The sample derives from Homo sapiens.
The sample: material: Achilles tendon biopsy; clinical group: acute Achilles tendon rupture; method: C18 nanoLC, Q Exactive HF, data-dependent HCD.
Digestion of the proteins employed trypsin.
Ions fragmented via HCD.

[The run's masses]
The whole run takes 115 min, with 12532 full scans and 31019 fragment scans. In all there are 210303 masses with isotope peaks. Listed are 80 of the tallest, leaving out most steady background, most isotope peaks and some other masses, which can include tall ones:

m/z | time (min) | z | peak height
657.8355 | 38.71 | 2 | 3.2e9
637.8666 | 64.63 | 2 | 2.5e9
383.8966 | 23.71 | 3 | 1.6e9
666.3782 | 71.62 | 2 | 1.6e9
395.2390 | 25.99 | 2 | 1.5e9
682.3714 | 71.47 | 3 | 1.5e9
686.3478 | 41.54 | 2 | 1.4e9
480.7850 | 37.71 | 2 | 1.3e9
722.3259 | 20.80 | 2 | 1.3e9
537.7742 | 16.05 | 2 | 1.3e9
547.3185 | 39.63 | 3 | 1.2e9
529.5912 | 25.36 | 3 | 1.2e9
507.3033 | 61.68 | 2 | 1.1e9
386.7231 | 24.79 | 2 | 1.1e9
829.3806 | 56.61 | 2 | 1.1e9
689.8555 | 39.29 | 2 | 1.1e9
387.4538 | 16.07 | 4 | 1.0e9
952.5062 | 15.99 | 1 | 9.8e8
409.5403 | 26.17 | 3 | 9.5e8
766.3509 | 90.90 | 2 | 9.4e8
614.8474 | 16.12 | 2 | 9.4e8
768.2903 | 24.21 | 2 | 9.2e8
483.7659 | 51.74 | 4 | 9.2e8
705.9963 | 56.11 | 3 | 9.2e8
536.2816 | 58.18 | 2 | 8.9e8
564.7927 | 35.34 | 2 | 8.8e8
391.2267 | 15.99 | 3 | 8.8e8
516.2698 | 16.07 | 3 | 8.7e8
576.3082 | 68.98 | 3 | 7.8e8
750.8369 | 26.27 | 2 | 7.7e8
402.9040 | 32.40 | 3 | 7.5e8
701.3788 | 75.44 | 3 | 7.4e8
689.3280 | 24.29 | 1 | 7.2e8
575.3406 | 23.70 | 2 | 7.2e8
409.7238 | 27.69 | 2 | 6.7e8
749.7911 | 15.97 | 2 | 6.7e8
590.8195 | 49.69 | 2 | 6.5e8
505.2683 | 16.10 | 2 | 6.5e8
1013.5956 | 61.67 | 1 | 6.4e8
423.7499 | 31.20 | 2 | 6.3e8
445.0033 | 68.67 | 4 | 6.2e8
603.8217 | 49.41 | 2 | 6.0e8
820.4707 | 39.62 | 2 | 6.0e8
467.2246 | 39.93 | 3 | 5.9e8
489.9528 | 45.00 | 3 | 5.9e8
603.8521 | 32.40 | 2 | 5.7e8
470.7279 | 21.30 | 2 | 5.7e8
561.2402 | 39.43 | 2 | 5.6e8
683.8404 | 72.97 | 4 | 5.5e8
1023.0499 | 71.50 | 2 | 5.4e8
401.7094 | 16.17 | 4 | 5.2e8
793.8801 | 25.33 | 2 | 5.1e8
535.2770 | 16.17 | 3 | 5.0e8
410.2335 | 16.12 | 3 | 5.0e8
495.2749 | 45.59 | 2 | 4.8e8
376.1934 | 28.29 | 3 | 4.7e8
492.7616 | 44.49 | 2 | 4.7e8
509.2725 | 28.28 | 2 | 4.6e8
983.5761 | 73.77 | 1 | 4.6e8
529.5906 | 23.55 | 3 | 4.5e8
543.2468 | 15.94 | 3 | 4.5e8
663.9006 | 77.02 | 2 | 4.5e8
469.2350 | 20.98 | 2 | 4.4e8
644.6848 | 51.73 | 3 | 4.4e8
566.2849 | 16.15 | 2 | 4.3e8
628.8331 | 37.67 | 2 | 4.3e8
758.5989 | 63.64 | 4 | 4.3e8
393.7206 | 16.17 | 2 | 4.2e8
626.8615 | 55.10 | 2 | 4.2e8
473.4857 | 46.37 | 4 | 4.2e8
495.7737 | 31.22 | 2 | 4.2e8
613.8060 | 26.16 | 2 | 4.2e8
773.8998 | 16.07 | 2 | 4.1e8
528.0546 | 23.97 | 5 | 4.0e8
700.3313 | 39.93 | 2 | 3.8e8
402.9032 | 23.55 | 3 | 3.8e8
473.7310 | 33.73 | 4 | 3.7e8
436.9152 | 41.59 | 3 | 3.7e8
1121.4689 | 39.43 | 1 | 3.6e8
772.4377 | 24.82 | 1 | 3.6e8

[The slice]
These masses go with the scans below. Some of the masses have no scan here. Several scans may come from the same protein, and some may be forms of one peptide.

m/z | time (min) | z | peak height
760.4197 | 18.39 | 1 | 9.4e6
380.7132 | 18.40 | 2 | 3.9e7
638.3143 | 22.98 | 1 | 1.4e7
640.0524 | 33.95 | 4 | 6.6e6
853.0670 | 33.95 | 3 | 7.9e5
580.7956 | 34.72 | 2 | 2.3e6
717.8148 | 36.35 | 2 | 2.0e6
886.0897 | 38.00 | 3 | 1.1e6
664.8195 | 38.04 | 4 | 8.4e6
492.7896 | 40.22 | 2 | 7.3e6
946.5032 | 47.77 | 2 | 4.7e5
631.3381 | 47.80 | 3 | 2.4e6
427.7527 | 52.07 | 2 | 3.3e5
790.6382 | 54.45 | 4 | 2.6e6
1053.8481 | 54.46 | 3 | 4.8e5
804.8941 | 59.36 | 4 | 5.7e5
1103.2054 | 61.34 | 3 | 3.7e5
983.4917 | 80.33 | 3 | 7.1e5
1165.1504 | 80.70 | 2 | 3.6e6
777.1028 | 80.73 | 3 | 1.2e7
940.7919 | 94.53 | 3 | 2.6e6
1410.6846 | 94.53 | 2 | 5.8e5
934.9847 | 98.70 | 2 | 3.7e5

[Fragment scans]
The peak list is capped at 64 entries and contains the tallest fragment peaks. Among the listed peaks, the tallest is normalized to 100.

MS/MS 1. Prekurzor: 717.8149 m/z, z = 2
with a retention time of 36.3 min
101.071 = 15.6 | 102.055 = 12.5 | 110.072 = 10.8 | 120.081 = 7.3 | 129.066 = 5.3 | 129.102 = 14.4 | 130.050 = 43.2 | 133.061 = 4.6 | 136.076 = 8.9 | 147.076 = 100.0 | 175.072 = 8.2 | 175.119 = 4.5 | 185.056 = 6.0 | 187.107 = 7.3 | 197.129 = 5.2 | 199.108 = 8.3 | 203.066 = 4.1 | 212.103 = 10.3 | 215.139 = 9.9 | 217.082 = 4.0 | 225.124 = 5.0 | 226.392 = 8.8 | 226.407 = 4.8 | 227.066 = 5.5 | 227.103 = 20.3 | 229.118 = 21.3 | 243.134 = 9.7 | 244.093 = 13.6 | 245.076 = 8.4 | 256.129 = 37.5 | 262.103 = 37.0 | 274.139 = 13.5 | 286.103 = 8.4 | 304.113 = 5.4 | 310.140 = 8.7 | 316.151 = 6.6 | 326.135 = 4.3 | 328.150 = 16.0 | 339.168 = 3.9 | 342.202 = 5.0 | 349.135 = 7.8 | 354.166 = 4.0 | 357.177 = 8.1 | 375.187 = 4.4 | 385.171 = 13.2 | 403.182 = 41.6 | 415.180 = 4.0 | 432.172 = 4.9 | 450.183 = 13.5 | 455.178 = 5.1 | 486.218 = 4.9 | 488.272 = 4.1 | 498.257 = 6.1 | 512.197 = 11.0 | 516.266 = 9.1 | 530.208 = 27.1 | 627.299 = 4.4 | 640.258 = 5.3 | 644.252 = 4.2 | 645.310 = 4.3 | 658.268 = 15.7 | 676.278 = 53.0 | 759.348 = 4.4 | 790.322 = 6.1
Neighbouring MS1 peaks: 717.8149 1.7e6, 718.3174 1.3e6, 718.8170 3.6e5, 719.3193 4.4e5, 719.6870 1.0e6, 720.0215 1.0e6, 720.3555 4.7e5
Labelled peaks: 101.071 [imm(Q)] | 102.055 [imm(E)] | 129.066 [y1-H2O] | 130.050 [y1-NH3] | 147.076 [y1] | 175.072 [b2] | 185.056 [int. SD-H2O] | 187.107 [int. SV] | 199.108 [int. PE-CO] | 203.066 [int. SD] | 212.103 [int. NP] | 215.139 [int. EI-CO] | 225.124 [int. EI-H2O] | 227.103 [int. PE] | 229.118 [int. VE] | 243.134 [int. EI] | 244.093 [y2-H2O] | 245.076 [y2-NH3] | 256.129 [b3-H2O] | 262.103 [y2] | 274.139 [b3] | 286.103 [int. TSD-H2O] | 304.113 [int. TSD] | 310.140 [int. PET-H2O] | 316.151 [int. SVE] | 328.150 [int. PET] | 339.168 [int. IEN-H2O] | 342.202 [int. VEI] | 349.135 [y3] | 357.177 [int. IEN] | 375.187 [a4] | 385.171 [b4-H2O] | 403.182 [b4] | 415.180 [int. PETS] | 432.172 [y4-H2O] | 450.183 [y4] | 486.218 [int. EIEN] | 488.272 [a5] | 498.257 [b5-H2O] | 516.266 [b5] | 530.208 [int. PETSD] | 627.299 [b6-H2O] | 645.310 [b6] | 658.268 [y6-H2O] | 676.278 [y6] | 759.348 [b7] | 790.322 [y7]
Interpretation: SSVEIENPETSDQ (very high)
Protein: Glycophorin-A (GYPA, P02724)

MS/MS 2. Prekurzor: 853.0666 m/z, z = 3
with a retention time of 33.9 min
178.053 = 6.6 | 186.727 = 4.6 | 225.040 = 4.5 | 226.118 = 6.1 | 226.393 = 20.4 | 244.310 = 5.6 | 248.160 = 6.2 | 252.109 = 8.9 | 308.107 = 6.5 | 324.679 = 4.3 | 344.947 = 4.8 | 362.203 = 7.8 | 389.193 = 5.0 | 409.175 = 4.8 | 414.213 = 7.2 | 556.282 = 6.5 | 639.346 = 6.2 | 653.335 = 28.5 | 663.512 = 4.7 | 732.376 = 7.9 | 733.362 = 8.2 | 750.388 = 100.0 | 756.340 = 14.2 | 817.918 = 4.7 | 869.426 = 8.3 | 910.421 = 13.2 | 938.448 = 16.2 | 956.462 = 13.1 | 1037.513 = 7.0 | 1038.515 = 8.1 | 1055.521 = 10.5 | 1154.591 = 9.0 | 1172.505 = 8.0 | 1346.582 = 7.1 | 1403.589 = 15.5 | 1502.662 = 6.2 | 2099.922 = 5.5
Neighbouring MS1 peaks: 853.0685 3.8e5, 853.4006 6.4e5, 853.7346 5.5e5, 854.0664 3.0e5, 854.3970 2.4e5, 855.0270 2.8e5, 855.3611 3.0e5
Labelled peaks: 248.160 [y2] | 252.109 [int. HN] | 308.107 [int. FC[Carbamidomethyl]] | 362.203 [y3] | 389.193 [int. PPGH] | 414.213 [b3] | 556.282 [y5] | 653.335 [y6] | 732.376 [y7-H2O] | 733.362 [y7-NH3] | 750.388 [y7] | 756.340 [b6] | 869.426 [b7] | 910.421 [y8] | 938.448 [b8-H2O] | 956.462 [b8] | 1037.513 [b9-H2O] | 1038.515 [b9-H2O isotope] | 1055.521 [b9] | 1154.591 [b10] | 1172.505 [y10] | 1346.582 [y12] | 1403.589 [y13] | 1502.662 [y14]
Interpretation: YLHNNNISVVGSSDFC[Carbamidomethyl]PPGHNTK (very high)
Protein: Decorin (DCN, P07585)

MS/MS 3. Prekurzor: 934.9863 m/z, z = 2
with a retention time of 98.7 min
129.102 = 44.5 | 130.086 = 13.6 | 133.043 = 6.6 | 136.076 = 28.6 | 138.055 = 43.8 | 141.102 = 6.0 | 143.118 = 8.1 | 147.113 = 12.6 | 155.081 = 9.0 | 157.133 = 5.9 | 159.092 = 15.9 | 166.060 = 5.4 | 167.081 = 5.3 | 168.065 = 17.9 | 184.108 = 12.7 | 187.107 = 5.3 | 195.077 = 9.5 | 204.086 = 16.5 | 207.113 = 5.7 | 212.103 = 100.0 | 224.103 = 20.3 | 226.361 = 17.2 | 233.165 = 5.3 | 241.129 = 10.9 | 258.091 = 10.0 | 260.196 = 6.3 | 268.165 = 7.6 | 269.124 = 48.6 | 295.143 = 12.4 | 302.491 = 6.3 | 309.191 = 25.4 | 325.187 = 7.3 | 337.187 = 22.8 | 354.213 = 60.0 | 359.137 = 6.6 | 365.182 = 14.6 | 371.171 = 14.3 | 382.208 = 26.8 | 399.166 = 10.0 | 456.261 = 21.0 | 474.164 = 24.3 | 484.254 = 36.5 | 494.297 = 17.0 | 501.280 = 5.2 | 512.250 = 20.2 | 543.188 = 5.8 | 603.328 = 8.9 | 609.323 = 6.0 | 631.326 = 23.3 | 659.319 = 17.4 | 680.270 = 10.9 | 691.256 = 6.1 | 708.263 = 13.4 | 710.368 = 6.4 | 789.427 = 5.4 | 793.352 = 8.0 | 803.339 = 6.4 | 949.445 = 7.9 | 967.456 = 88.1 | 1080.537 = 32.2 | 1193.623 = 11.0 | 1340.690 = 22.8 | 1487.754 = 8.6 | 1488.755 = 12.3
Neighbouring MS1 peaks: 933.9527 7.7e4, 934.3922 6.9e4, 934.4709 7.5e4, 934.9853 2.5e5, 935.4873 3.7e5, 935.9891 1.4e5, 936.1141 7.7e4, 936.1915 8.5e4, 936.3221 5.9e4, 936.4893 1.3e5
Labelled peaks: 129.102 [y1-H2O] | 130.086 [y1-NH3] | 133.043 [imm(C(cam))] | 147.113 [y1] | 184.108 [a2] | 212.103 [b2] | 241.129 [a3] | 260.196 [y2] | 268.165 [int. PGL] | 269.124 [b3] | 354.213 [a4] | 359.137 [int. PC[Carbamidomethyl]T] | 382.208 [b4] | 474.164 [int. PC[Carbamidomethyl]TD] | 484.254 [int. ILPC[Carbamidomethyl]] | 494.297 [y4] | 609.323 [y5] | 708.263 [int. PC[Carbamidomethyl]TDSF] | 710.368 [y6] | 789.427 [b7] | 949.445 [y8-H2O] | 967.456 [y8] | 1080.537 [y9] | 1193.623 [y10] | 1340.690 [y11] | 1487.754 [y12] | 1488.755 [y12 isotope]
Interpretation: [Carbamidomethyl]-GPGLFFILPC[Carbamidomethyl]TDSFIK (low)
Protein: Stomatin (STOM, P27105), if the peptide is right

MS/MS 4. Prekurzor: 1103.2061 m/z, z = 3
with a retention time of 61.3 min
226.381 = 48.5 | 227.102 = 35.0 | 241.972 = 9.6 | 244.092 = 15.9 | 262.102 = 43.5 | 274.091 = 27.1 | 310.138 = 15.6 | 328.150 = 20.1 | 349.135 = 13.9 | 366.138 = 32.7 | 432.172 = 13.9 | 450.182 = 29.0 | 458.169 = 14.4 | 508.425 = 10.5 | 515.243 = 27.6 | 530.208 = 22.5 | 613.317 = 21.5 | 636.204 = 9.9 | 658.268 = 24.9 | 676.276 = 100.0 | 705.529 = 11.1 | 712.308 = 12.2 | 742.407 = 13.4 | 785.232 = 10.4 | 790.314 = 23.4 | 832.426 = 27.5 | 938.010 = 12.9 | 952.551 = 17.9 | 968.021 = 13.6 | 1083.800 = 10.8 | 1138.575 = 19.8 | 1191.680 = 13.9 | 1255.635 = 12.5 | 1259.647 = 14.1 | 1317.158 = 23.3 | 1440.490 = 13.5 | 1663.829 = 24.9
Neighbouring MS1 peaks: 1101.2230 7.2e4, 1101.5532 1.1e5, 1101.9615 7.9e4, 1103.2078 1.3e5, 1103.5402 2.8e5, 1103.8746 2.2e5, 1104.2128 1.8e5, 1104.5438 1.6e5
Relative to scan 1, the neutral mass is about 1872.98 Da heavier. Recurring here: that scan's y2, y3, y4, y6 and y7.
Labelled peaks: 227.102 [int. PE] | 244.092 [y2-H2O] | 262.102 [y2] | 310.138 [int. PET-H2O] | 328.150 [int. PET] | 349.135 [y3] | 432.172 [y4-H2O] | 450.182 [y4] | 515.243 [b5] | 530.208 [int. PETSD] | 613.317 [int. PLSSVE] | 658.268 [y6-H2O] | 676.276 [y6] | 742.407 [b7] | 790.314 [y7] | 832.426 [b16++] | 952.551 [b9] | 1138.575 [b22++] | 1259.647 [b24++] | 1663.829 [b16]
Interpretation: KSPSDVKPLPSPDTDVPLSSVEIENPETSDQ (high)
Protein: Glycophorin-A (GYPA, P02724)

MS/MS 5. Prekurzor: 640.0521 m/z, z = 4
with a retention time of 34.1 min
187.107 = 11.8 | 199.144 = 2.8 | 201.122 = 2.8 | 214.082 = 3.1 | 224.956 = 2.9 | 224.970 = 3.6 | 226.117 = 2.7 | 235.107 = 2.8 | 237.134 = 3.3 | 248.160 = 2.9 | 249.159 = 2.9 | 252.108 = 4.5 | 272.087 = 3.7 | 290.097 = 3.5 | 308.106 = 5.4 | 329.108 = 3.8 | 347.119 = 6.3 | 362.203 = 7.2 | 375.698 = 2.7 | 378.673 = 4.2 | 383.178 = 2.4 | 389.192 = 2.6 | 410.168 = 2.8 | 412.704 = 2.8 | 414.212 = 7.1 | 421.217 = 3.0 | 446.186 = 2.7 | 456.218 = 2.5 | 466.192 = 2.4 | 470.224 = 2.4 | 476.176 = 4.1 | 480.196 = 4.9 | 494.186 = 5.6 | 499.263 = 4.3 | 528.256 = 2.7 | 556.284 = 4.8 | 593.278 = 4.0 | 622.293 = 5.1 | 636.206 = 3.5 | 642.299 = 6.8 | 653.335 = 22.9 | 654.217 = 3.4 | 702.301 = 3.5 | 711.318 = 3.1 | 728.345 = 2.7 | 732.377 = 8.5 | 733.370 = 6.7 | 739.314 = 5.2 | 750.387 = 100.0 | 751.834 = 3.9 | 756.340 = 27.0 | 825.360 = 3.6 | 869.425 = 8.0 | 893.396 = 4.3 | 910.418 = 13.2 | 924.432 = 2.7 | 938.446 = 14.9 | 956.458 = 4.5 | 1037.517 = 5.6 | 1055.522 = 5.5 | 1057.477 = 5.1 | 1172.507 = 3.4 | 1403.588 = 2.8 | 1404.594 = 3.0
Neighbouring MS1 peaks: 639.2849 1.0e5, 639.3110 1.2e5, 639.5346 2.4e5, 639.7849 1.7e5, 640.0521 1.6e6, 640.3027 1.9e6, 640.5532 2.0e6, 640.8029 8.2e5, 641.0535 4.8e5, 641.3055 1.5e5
Same neutral mass as scan 2, in a different charge state and at about the same time. Shared peaks include scan 2's y2, y3, y5, y6, y7, y8, y10 and y13.
Labelled peaks: 187.107 [int. SV] | 199.144 [int. VV] | 201.122 [int. IS] | 248.160 [y2] | 249.159 [a2] | 252.108 [int. HN] | 272.087 [int. SSD-H2O] | 290.097 [int. SSD] | 308.106 [int. FC[Carbamidomethyl]] | 347.119 [int. GSSD] | 362.203 [y3] | 375.698 [y7++] | 378.673 [b6++] | 389.192 [int. PPGH] | 414.212 [b3] | 456.218 [int. NNNI] | 480.196 [int. HNNN] | 499.263 [y4] | 528.256 [b4] | 556.284 [y5] | 642.299 [b5] | 653.335 [y6] | 702.301 [y13++] | 728.345 [a6] | 732.377 [y7-H2O] | 739.314 [b6-NH3] | 750.387 [y7] | 751.834 [y14++] | 756.340 [b6] | 869.425 [b7] | 893.396 [y8-NH3] | 910.418 [y8] | 938.446 [b8-H2O] | 956.458 [b8] | 1037.517 [b9-H2O] | 1055.522 [b9] | 1057.477 [y9] | 1172.507 [y10] | 1403.588 [y13] | 1404.594 [y13 isotope]
Interpretation: YLHNNNISVVGSSDFC[Carbamidomethyl]PPGHNTK (very high)
Protein: Decorin (DCN, P07585)

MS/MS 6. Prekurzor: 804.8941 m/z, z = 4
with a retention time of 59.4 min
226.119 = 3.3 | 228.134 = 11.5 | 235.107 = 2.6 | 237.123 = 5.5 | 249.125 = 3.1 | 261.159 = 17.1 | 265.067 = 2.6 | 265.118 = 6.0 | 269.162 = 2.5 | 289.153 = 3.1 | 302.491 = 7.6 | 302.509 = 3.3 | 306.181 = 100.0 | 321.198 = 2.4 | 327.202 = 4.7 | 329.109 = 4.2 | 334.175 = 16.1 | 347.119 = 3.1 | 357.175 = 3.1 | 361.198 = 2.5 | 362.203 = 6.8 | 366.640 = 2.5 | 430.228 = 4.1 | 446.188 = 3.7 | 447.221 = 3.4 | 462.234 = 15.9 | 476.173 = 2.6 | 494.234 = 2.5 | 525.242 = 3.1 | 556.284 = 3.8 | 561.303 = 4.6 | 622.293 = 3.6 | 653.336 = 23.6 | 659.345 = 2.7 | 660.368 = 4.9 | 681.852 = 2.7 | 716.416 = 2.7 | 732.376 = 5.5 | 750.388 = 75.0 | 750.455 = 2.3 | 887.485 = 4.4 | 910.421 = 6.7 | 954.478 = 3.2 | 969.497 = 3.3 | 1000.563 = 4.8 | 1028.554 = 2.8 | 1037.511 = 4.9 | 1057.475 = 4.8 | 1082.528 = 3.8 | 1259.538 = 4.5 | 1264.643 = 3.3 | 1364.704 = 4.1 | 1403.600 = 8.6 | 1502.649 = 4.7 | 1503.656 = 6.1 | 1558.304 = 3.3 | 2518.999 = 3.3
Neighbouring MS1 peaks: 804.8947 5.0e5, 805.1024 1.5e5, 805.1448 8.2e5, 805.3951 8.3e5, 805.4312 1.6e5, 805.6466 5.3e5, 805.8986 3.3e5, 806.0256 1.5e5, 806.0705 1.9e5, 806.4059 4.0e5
Labelled peaks: 228.134 [int. QV] | 306.181 [a2] | 327.202 [int. QVV] | 334.175 [b2] | 347.119 [int. GSSD] | 362.203 [y3] | 462.234 [b3] | 556.284 [y5] | 561.303 [b4] | 653.336 [y6] | 660.368 [b5] | 732.376 [y7-H2O] | 750.388 [y7] | 910.421 [y8] | 1259.538 [y11] | 1403.600 [y13]
Interpretation: [Carbamidomethyl]-YIQVVYLHNNNISVVGSSDFC[Carbamidomethyl]PPGHNTK (low)
Protein: Decorin (DCN, P07585), if the peptide is right

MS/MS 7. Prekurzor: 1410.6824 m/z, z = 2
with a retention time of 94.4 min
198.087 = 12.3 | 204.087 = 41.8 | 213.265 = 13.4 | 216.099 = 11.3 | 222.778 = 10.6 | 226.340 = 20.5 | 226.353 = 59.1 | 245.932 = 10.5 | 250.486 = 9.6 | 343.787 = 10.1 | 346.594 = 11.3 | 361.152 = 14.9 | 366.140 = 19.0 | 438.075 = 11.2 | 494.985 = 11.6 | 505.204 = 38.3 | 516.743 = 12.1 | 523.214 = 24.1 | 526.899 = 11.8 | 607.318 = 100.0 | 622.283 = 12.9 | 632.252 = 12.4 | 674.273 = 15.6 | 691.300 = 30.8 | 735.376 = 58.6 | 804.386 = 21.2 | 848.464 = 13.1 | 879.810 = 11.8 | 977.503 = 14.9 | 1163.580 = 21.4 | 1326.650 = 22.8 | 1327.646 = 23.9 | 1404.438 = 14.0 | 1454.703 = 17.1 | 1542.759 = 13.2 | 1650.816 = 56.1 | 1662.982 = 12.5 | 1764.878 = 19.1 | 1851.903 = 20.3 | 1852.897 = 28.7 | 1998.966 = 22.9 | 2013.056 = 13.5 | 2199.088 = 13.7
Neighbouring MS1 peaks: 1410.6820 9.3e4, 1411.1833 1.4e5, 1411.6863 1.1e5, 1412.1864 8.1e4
Labelled peaks: 198.087 [b2-H2O] | 216.099 [b2] | 361.152 [b3-H2O] | 505.204 [b5-H2O] | 523.214 [b5] | 607.318 [y5] | 622.283 [b6] | 691.300 [b7-H2O] | 735.376 [y6] | 804.386 [b8-H2O] | 848.464 [y7] | 977.503 [y8] | 1163.580 [y9] | 1326.650 [y10] | 1327.646 [y10 isotope] | 1454.703 [y11] | 1650.816 [y13] | 1764.878 [y14] | 1851.903 [y15] | 1852.897 [y15 isotope] | 1998.966 [y16] | 2199.088 [y18]
Interpretation: [Carbamidomethyl]-ASYSGVSLFSNPVQYWEIQPSTFR (moderate)
Protein: Decorin (DCN, P07585), if the peptide is right

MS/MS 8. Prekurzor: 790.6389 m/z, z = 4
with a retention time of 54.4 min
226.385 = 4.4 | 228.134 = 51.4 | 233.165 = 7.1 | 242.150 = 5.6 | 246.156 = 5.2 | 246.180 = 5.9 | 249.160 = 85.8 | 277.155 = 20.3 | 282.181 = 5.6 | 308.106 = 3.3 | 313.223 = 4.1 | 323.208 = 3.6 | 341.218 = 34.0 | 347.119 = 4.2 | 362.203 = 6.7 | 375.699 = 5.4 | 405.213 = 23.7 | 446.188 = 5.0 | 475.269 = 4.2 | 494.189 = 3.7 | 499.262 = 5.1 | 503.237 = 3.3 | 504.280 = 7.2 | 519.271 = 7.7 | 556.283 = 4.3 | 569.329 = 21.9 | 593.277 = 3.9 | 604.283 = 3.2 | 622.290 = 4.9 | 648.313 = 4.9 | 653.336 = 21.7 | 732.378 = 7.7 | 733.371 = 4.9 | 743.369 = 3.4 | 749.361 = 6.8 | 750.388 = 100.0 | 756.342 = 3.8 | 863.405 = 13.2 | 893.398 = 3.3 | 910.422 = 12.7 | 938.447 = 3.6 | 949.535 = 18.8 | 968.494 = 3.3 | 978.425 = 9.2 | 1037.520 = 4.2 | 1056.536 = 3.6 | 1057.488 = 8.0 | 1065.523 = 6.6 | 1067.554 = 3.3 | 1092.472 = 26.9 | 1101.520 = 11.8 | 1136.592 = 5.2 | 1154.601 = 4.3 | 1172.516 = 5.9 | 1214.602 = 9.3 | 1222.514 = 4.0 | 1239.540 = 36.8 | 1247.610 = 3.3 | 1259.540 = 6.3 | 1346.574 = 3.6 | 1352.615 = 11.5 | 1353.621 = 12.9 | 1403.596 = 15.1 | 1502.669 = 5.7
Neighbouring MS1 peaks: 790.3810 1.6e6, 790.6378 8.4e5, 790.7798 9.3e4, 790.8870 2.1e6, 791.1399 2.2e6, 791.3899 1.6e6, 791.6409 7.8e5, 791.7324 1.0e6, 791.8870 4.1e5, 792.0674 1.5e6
Relative to scan 5, this peptide measures about 602.35 Da heavier. The peaks in common include that scan's y5, y6, y7, y7++, y8, y9, y10 and y13.
Labelled peaks: 228.134 [int. QV] | 242.150 [int. IQ] | 249.160 [a2] | 277.155 [b2] | 308.106 [int. FC[Carbamidomethyl]] | 341.218 [int. IQV] | 347.119 [int. GSSD] | 362.203 [y3] | 375.699 [y7++] | 405.213 [b3] | 499.262 [y4] | 503.237 [int. PPGHN] | 504.280 [b4] | 556.283 [y5] | 604.283 [int. PPGHNT] | 653.336 [y6] | 732.378 [y7-H2O] | 750.388 [y7] | 893.398 [y8-NH3] | 910.422 [y8] | 1057.488 [y9] | 1172.516 [y10] | 1259.540 [y11] | 1346.574 [y12] | 1403.596 [y13] | 1502.669 [y14]
Interpretation: YIQVVYLHNNNISVVGSSDFC[Carbamidomethyl]PPGHNTK (very high)
Protein: Decorin (DCN, P07585)

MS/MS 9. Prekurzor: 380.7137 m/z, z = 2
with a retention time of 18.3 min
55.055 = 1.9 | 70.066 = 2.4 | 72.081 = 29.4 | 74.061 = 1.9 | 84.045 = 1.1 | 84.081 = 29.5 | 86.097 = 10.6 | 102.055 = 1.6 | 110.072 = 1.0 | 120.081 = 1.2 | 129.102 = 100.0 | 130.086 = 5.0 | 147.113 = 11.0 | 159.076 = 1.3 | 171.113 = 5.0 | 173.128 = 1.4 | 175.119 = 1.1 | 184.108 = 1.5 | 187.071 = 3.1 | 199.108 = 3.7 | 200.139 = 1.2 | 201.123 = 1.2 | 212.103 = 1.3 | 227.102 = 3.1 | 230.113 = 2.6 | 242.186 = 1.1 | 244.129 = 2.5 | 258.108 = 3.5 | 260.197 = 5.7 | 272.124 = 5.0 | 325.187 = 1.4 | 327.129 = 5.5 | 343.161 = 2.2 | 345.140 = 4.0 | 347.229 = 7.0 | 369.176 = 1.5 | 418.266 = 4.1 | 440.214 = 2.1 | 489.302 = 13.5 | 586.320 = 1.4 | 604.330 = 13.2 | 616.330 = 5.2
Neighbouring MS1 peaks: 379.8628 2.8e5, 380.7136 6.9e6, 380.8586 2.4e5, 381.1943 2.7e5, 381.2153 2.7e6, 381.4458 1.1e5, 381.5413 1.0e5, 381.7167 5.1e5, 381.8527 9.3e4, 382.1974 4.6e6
Labelled peaks: 72.081 [imm(V)] | 84.081 [imm(K-NH3)] | 86.097 [imm(L/I)] | 129.102 [a1] | 130.086 [y1-NH3] | 147.113 [y1] | 159.076 [int. AS] | 187.071 [int. DA] | 201.123 [y4-NH3++] | 212.103 [int. AAS-H2O] | 230.113 [int. AAS] | 242.186 [y2-H2O] | 244.129 [a2] | 258.108 [int. DAA] | 260.197 [y2] | 272.124 [b2] | 343.161 [b3] | 345.140 [int. DAAS] | 347.229 [y3] | 418.266 [y4] | 489.302 [y5] | 586.320 [y6-H2O] | 604.330 [y6]
Interpretation: [Carbamidomethyl]-VDAASLK (high)
Protein: Decorin (DCN, P07585)

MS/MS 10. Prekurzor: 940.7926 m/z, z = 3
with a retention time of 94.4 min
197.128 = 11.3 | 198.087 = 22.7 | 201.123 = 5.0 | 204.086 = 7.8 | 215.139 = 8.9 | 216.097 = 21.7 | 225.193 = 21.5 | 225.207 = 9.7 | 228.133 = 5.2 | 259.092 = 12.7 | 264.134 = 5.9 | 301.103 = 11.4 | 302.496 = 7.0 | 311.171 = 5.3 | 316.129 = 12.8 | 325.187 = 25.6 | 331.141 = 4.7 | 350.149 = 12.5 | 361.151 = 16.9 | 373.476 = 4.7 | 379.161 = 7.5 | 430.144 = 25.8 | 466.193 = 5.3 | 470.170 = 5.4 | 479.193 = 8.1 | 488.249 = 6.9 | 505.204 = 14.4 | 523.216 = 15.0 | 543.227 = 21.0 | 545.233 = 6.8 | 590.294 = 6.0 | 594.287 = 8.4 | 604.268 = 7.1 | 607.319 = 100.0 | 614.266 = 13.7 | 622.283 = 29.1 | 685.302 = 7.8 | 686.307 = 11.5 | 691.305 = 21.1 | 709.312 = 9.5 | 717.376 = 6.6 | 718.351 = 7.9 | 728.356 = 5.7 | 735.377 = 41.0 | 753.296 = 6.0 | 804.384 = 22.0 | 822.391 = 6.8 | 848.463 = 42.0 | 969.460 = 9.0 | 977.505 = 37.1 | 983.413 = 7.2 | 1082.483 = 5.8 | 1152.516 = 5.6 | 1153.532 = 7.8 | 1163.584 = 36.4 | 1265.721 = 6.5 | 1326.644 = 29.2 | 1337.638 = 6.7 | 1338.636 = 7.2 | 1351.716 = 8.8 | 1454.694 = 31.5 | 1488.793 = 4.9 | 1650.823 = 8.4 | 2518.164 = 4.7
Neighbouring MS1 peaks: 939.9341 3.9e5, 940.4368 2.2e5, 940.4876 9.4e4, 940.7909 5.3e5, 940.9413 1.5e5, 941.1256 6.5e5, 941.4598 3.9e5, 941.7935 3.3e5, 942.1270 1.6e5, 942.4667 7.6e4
Labelled peaks: 197.128 [int. PV] | 198.087 [b2-H2O] | 201.123 [int. SL] | 216.097 [b2] | 228.133 [int. VQ] | 311.171 [int. NPV] | 316.129 [int. WE] | 325.187 [int. PVQ] | 350.149 [int. YW] | 361.151 [b3-H2O] | 379.161 [b3] | 466.193 [b4] | 479.193 [int. YWE] | 488.249 [int. PVQY] | 505.204 [b5-H2O] | 523.216 [b5] | 590.294 [y5-NH3] | 594.287 [a6] | 604.268 [b6-H2O] | 607.319 [y5] | 622.283 [b6] | 691.305 [b7-H2O] | 709.312 [b7] | 718.351 [y6-NH3] | 735.377 [y6] | 804.384 [b8-H2O] | 822.391 [b8] | 848.463 [y7] | 969.460 [b9] | 977.505 [y8] | 1163.584 [y9] | 1326.644 [y10] | 1337.638 [y23-H2O++] | 1454.694 [y11] | 1650.823 [y13]
Interpretation: [Carbamidomethyl]-ASYSGVSLFSNPVQYWEIQPSTFR (moderate)
Protein: Decorin (DCN, P07585), if the peptide is right

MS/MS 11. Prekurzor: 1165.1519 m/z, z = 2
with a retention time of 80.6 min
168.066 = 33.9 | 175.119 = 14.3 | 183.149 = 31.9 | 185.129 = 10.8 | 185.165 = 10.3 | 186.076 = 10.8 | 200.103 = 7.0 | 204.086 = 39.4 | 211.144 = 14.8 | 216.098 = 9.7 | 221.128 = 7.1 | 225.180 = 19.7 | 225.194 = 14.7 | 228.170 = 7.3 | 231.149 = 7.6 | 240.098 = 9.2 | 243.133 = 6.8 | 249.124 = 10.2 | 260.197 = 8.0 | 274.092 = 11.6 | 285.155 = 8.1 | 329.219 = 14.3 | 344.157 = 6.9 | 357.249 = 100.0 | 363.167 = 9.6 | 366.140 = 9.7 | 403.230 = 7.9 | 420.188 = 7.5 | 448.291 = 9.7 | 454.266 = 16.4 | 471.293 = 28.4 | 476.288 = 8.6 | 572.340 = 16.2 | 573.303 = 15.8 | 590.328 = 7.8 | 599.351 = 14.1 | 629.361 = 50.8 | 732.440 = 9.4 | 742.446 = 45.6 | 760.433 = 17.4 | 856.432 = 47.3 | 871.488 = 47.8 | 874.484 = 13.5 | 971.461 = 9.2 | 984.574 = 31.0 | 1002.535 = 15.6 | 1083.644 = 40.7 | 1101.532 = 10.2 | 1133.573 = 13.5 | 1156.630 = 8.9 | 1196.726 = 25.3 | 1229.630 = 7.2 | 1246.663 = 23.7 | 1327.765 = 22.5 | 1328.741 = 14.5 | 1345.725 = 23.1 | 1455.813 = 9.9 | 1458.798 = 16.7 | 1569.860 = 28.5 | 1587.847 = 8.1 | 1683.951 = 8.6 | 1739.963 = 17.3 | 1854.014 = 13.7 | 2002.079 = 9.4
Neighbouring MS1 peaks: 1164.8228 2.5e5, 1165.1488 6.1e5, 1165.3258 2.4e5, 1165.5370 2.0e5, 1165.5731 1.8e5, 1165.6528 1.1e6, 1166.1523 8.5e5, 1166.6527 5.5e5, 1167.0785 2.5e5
Labelled peaks: 211.144 [b2-NH3] | 216.098 [int. TN] | 221.128 [int. TF-CO] | 228.170 [b2] | 243.133 [int. IE] | 249.124 [int. TF] | 260.197 [y2] | 285.155 [int. NGL] | 329.219 [b3] | 357.249 [y3] | 363.167 [int. TFN] | 420.188 [int. TFNG] | 448.291 [a4] | 454.266 [y4-NH3] | 471.293 [y4] | 476.288 [b4] | 572.340 [y5] | 573.303 [b5-NH3] | 590.328 [b5] | 629.361 [y6] | 732.440 [a7] | 742.446 [y7] | 760.433 [b7] | 871.488 [y8] | 874.484 [b8] | 984.574 [y9] | 1002.535 [b9] | 1083.644 [y10] | 1133.573 [b10] | 1156.630 [parent-NH3++] | 1196.726 [y11] | 1229.630 [b11-NH3] | 1246.663 [b11] | 1327.765 [y12] | 1345.725 [b12] | 1455.813 [y13] | 1458.798 [b13] | 1569.860 [y14] | 1587.847 [b14] | 1739.963 [y16] | 1854.014 [y17]
Interpretation: KVTFNGLNQMIVIELGTNPLK (very high)
Protein: Decorin (DCN, P07585)

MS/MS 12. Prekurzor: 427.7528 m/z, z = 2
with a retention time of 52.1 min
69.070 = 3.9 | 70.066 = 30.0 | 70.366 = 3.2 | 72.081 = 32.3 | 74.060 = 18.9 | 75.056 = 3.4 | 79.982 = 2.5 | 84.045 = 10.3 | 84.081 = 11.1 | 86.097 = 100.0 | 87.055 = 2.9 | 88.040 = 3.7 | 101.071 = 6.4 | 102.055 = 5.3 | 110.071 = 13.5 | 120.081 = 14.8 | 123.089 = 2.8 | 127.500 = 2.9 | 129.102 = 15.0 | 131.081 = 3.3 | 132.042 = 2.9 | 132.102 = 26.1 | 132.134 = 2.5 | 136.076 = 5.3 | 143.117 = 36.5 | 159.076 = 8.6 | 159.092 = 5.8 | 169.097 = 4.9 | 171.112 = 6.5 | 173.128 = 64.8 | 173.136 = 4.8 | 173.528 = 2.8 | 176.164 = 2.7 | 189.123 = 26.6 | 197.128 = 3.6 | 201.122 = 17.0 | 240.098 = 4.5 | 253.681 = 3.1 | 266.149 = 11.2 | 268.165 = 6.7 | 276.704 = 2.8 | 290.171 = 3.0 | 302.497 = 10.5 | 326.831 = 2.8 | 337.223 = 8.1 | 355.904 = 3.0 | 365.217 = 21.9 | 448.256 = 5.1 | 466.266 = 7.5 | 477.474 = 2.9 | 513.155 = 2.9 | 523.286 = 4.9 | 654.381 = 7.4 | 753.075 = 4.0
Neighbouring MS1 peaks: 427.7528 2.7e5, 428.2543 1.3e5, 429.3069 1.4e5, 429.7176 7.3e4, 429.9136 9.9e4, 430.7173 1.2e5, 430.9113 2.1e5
Labelled peaks: 70.066 [imm(P)] | 72.081 [imm(V)] | 74.060 [a1] | 86.097 [imm(L/I)] | 131.081 [int. TG-CO] | 132.102 [y1] | 159.076 [int. TG] | 169.097 [int. PA] | 171.112 [y2-H2O] | 173.128 [a2] | 189.123 [y2] | 197.128 [int. VP] | 201.122 [b2] | 266.149 [int. PPA] | 268.165 [int. PAV] | 290.171 [y3] | 365.217 [int. VPPA] | 448.256 [b5-H2O] | 466.266 [b5] | 523.286 [int. PPAVTG] | 654.381 [y7]
Interpretation: TVPPAVTGI (very high)
Protein: Fructose-bisphosphate aldolase A (ALDOA, P04075)

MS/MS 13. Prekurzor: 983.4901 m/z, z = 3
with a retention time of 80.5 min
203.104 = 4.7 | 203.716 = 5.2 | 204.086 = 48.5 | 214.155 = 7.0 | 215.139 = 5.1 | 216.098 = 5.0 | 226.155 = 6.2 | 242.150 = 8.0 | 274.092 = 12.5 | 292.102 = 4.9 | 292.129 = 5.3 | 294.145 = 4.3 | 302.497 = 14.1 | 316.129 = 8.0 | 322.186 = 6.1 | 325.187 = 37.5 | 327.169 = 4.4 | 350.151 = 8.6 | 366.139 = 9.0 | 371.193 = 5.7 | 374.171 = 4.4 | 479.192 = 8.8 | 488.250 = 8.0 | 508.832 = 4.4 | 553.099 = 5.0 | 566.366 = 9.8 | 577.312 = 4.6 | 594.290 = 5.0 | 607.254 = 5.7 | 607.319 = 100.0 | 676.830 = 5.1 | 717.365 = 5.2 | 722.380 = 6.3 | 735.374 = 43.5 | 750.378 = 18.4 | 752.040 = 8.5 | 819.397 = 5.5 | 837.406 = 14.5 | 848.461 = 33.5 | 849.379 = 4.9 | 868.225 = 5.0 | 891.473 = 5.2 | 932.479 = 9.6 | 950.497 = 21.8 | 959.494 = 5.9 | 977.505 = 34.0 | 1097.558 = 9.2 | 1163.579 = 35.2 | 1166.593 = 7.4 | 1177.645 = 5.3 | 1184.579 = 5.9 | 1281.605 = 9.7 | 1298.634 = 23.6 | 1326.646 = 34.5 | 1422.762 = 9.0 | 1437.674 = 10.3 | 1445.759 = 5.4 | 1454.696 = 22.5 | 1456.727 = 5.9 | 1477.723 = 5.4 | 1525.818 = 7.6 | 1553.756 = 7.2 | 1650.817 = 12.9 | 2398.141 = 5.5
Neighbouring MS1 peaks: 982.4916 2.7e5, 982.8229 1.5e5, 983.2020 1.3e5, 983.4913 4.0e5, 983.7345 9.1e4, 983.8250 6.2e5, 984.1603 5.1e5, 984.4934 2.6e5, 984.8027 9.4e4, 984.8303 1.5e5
Labelled peaks: 214.155 [int. IQ-CO] | 242.150 [int. IQ] | 292.129 [int. QY] | 316.129 [int. WE] | 322.186 [y2] | 325.187 [int. PVQ] | 327.169 [b3-NH3] | 350.151 [int. YW] | 371.193 [int. EIQ] | 479.192 [int. YWE] | 488.250 [int. PVQY] | 594.290 [b5] | 607.319 [y5] | 717.365 [y6-H2O] | 722.380 [a7] | 735.374 [y6] | 750.378 [b7] | 819.397 [b8-H2O] | 837.406 [b8] | 848.461 [y7] | 932.479 [b9-H2O] | 950.497 [b9] | 959.494 [y8-H2O] | 977.505 [y8] | 1097.558 [b10] | 1163.579 [y9] | 1166.593 [b11-H2O] | 1184.579 [b11] | 1281.605 [b12-NH3] | 1298.634 [b12] | 1326.646 [y10] | 1437.674 [y11-NH3] | 1454.696 [y11] | 1477.723 [b14-NH3] | 1553.756 [y12] | 1650.817 [y13]
Interpretation: [Carbamidomethyl]-KASYSGVSLFSNPVQYWEIQPSTFR (low); alternatively K[Carbamidomethyl]ASYSGVSLFSNPVQYWEIQPSTFR (very low)
Too few site-determining ions to place the modification firmly.
Protein: Decorin (DCN, P07585), if the peptide is right

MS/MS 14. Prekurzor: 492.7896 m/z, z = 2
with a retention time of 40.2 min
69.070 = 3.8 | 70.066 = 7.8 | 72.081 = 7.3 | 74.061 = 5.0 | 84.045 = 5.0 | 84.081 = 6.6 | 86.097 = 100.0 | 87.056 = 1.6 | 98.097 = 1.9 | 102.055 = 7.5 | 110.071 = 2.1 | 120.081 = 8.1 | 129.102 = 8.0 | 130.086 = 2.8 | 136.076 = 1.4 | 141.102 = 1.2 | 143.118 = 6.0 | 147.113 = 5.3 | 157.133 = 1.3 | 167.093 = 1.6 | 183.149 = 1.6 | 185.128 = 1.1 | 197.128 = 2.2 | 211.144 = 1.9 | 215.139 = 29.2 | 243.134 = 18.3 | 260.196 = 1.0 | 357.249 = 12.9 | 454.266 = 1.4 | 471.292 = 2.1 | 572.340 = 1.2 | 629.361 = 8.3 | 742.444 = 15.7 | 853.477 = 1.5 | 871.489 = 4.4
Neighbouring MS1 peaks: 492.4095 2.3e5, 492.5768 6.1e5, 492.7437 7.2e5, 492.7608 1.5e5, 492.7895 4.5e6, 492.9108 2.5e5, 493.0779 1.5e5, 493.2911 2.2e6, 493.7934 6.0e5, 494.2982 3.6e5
Labelled peaks: 70.066 [imm(P)] | 74.061 [imm(T)] | 84.045 [imm(E-H2O)] | 84.081 [imm(K-NH3)] | 86.097 [imm(L/I)] | 87.056 [imm(N)] | 102.055 [imm(E)] | 129.102 [y1-H2O] | 130.086 [y1-NH3] | 147.113 [y1] | 183.149 [int. PL-CO] | 211.144 [int. PL] | 215.139 [a2] | 243.134 [b2] | 260.196 [y2] | 357.249 [y3] | 454.266 [y4-NH3] | 471.292 [y4] | 572.340 [y5] | 629.361 [y6] | 742.444 [y7] | 853.477 [y8-H2O] | 871.489 [y8]
Interpretation: IELGTNPLK (low); alternatively LELGTNPLK (low)
The I/L forms fit the peaks equally well.
Protein: Decorin (DCN, P07585)

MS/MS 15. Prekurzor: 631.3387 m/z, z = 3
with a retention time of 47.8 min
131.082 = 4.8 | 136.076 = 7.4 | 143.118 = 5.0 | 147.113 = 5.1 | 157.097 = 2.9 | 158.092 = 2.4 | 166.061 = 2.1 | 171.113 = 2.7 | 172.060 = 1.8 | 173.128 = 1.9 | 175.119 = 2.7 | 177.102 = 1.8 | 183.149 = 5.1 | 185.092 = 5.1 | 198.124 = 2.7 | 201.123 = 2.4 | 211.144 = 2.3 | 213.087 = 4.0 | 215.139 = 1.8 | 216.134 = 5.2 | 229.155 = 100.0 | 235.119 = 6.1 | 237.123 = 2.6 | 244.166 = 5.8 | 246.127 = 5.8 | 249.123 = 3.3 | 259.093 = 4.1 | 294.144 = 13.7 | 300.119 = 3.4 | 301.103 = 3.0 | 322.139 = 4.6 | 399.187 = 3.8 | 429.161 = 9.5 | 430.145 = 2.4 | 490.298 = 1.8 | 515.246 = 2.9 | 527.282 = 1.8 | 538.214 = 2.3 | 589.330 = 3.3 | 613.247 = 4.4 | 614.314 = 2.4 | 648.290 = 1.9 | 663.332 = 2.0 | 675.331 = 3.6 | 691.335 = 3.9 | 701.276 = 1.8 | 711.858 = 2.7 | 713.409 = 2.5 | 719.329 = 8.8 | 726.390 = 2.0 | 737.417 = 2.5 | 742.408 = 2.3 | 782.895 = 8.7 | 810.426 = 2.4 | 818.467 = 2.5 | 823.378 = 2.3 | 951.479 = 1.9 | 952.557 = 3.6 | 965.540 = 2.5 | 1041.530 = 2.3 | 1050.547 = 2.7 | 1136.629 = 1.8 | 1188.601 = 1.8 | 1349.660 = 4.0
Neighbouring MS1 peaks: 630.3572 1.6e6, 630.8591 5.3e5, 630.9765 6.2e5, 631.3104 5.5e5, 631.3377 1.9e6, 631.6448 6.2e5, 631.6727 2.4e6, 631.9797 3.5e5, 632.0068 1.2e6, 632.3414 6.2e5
Labelled peaks: 157.097 [b3++] | 185.092 [int. SP] | 198.124 [b2-H2O] | 211.144 [y2-H2O] | 213.087 [int. PD] | 216.134 [b2] | 229.155 [y2] | 249.123 [b5-H2O++] | 300.119 [int. PSD] | 399.187 [int. PSDV] | 429.161 [int. PDTD] | 515.246 [b5] | 527.282 [y15+++] | 613.247 [int. PSPDTD] | 614.314 [b6] | 742.408 [b7] | 782.895 [b15++] | 1136.629 [b11]
Interpretation: KSPSDVKPLPSPDTDVPL (very high)
Protein: Glycophorin-A (GYPA, P02724)

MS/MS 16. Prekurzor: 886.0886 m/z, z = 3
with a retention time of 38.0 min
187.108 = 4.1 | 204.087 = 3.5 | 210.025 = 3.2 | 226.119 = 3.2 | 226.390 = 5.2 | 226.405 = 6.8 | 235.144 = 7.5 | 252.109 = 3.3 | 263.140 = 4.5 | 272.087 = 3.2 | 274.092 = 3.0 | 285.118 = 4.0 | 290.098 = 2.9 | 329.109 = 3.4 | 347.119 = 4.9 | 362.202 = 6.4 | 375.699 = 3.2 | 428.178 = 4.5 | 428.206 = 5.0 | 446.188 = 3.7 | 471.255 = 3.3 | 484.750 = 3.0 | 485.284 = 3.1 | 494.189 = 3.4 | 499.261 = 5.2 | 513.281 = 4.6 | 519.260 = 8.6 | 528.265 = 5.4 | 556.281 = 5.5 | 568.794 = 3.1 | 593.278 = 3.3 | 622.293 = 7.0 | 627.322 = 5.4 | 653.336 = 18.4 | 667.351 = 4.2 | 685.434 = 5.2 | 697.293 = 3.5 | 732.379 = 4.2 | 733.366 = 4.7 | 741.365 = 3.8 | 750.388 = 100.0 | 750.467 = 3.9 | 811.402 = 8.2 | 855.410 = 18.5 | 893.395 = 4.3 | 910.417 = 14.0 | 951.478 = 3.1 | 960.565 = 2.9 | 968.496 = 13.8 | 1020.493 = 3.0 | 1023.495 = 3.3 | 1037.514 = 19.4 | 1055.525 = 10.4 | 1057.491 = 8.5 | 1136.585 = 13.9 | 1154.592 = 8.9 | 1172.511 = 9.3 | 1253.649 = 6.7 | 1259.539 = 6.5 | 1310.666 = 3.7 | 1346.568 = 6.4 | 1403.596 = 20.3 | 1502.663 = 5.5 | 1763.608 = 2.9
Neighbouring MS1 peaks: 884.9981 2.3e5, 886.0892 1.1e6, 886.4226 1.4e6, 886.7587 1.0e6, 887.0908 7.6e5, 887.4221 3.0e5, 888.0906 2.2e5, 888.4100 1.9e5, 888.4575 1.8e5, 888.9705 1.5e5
Against scan 5, this peptide measures about 99.06 Da heavier. Recurring here: scan 5's y5, y6, y7, y7++, y8, y9, y10 and y13. Shifted by that mass, divided by the ion's charge: that scan's b3 to 513.281 (b4 here), b4 to 627.322 (b5 here), b5 to 741.365 (b6 here), b6 to 855.410 (b7 here), b6++ to 428.206 (b7++ here).
Labelled peaks: 187.108 [int. SV] | 235.144 [a2] | 252.109 [int. HN] | 263.140 [b2] | 272.087 [int. SSD-H2O] | 290.098 [int. SSD] | 347.119 [int. GSSD] | 362.202 [y3] | 375.699 [y7++] | 428.206 [b7++] | 484.750 [b8++] | 485.284 [a4] | 499.261 [y4] | 513.281 [b4] | 519.260 [b9-H2O++] | 528.265 [b9++] | 556.281 [y5] | 568.794 [b10-H2O++] | 627.322 [b5] | 653.336 [y6] | 732.379 [y7-H2O] | 733.366 [y7-NH3] | 741.365 [b6] | 750.388 [y7] | 855.410 [b7] | 893.395 [y8-NH3] | 910.417 [y8] | 968.496 [b8] | 1037.514 [b9-H2O] | 1055.525 [b9] | 1057.491 [y9] | 1136.585 [b10-H2O] | 1154.592 [b10] | 1172.511 [y10] | 1253.649 [b11] | 1259.539 [y11] | 1346.568 [y12] | 1403.596 [y13] | 1502.663 [y14]
Interpretation: VYLHNNNISVVGSSDFC[Carbamidomethyl]PPGHNTK (very high)
Protein: Decorin (DCN, P07585)

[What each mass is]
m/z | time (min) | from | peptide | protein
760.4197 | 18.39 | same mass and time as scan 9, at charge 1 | [Carbamidomethyl]-VDAASLK | DCN
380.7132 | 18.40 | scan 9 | [Carbamidomethyl]-VDAASLK | DCN
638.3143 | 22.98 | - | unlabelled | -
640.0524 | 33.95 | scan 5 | YLHNNNISVVGSSDFC[Carbamidomethyl]PPGHNTK | DCN
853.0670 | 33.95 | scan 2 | YLHNNNISVVGSSDFC[Carbamidomethyl]PPGHNTK | DCN
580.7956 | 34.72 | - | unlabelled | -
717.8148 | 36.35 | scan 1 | SSVEIENPETSDQ | GYPA
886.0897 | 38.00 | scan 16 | VYLHNNNISVVGSSDFC[Carbamidomethyl]PPGHNTK | DCN
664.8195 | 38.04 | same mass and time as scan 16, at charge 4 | VYLHNNNISVVGSSDFC[Carbamidomethyl]PPGHNTK | DCN
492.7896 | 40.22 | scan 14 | IELGTNPLK (I or L uncertain) | DCN
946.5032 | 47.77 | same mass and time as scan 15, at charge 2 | KSPSDVKPLPSPDTDVPL | GYPA
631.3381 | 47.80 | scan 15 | KSPSDVKPLPSPDTDVPL | GYPA
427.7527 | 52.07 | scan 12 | TVPPAVTGI | ALDOA
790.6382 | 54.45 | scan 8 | YIQVVYLHNNNISVVGSSDFC[Carbamidomethyl]PPGHNTK | DCN
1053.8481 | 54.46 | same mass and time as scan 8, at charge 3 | YIQVVYLHNNNISVVGSSDFC[Carbamidomethyl]PPGHNTK | DCN
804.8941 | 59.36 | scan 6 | [Carbamidomethyl]-YIQVVYLHNNNISVVGSSDFC[Carbamidomethyl]PPGHNTK (only a guess) | DCN, if the peptide is right
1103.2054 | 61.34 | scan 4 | KSPSDVKPLPSPDTDVPLSSVEIENPETSDQ | GYPA
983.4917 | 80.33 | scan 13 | [Carbamidomethyl]-KASYSGVSLFSNPVQYWEIQPSTFR (uncertain) | DCN, if the peptide is right
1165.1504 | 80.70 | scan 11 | KVTFNGLNQMIVIELGTNPLK | DCN
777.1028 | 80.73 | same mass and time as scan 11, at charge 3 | KVTFNGLNQMIVIELGTNPLK | DCN
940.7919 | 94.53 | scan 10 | [Carbamidomethyl]-ASYSGVSLFSNPVQYWEIQPSTFR (uncertain) | DCN, if the peptide is right
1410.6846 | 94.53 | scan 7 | [Carbamidomethyl]-ASYSGVSLFSNPVQYWEIQPSTFR (uncertain) | DCN, if the peptide is right
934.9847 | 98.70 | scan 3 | [Carbamidomethyl]-GPGLFFILPC[Carbamidomethyl]TDSFIK (only a guess) | STOM, if the peptide is right

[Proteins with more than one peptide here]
- Scans 1, 4 and 15: 3 peptides of Glycophorin-A (GYPA, P02724). These scans cover residues 120-150 of its 150 residues.
- Scans 2, 5, 8, 9, 11, 14 and 16: 6 peptides of Decorin (DCN, P07585). These scans cover residues 167-187, 236-242 and 293-320 of its 359 residues. Scans 6, 7, 10 and 13 may belong here too.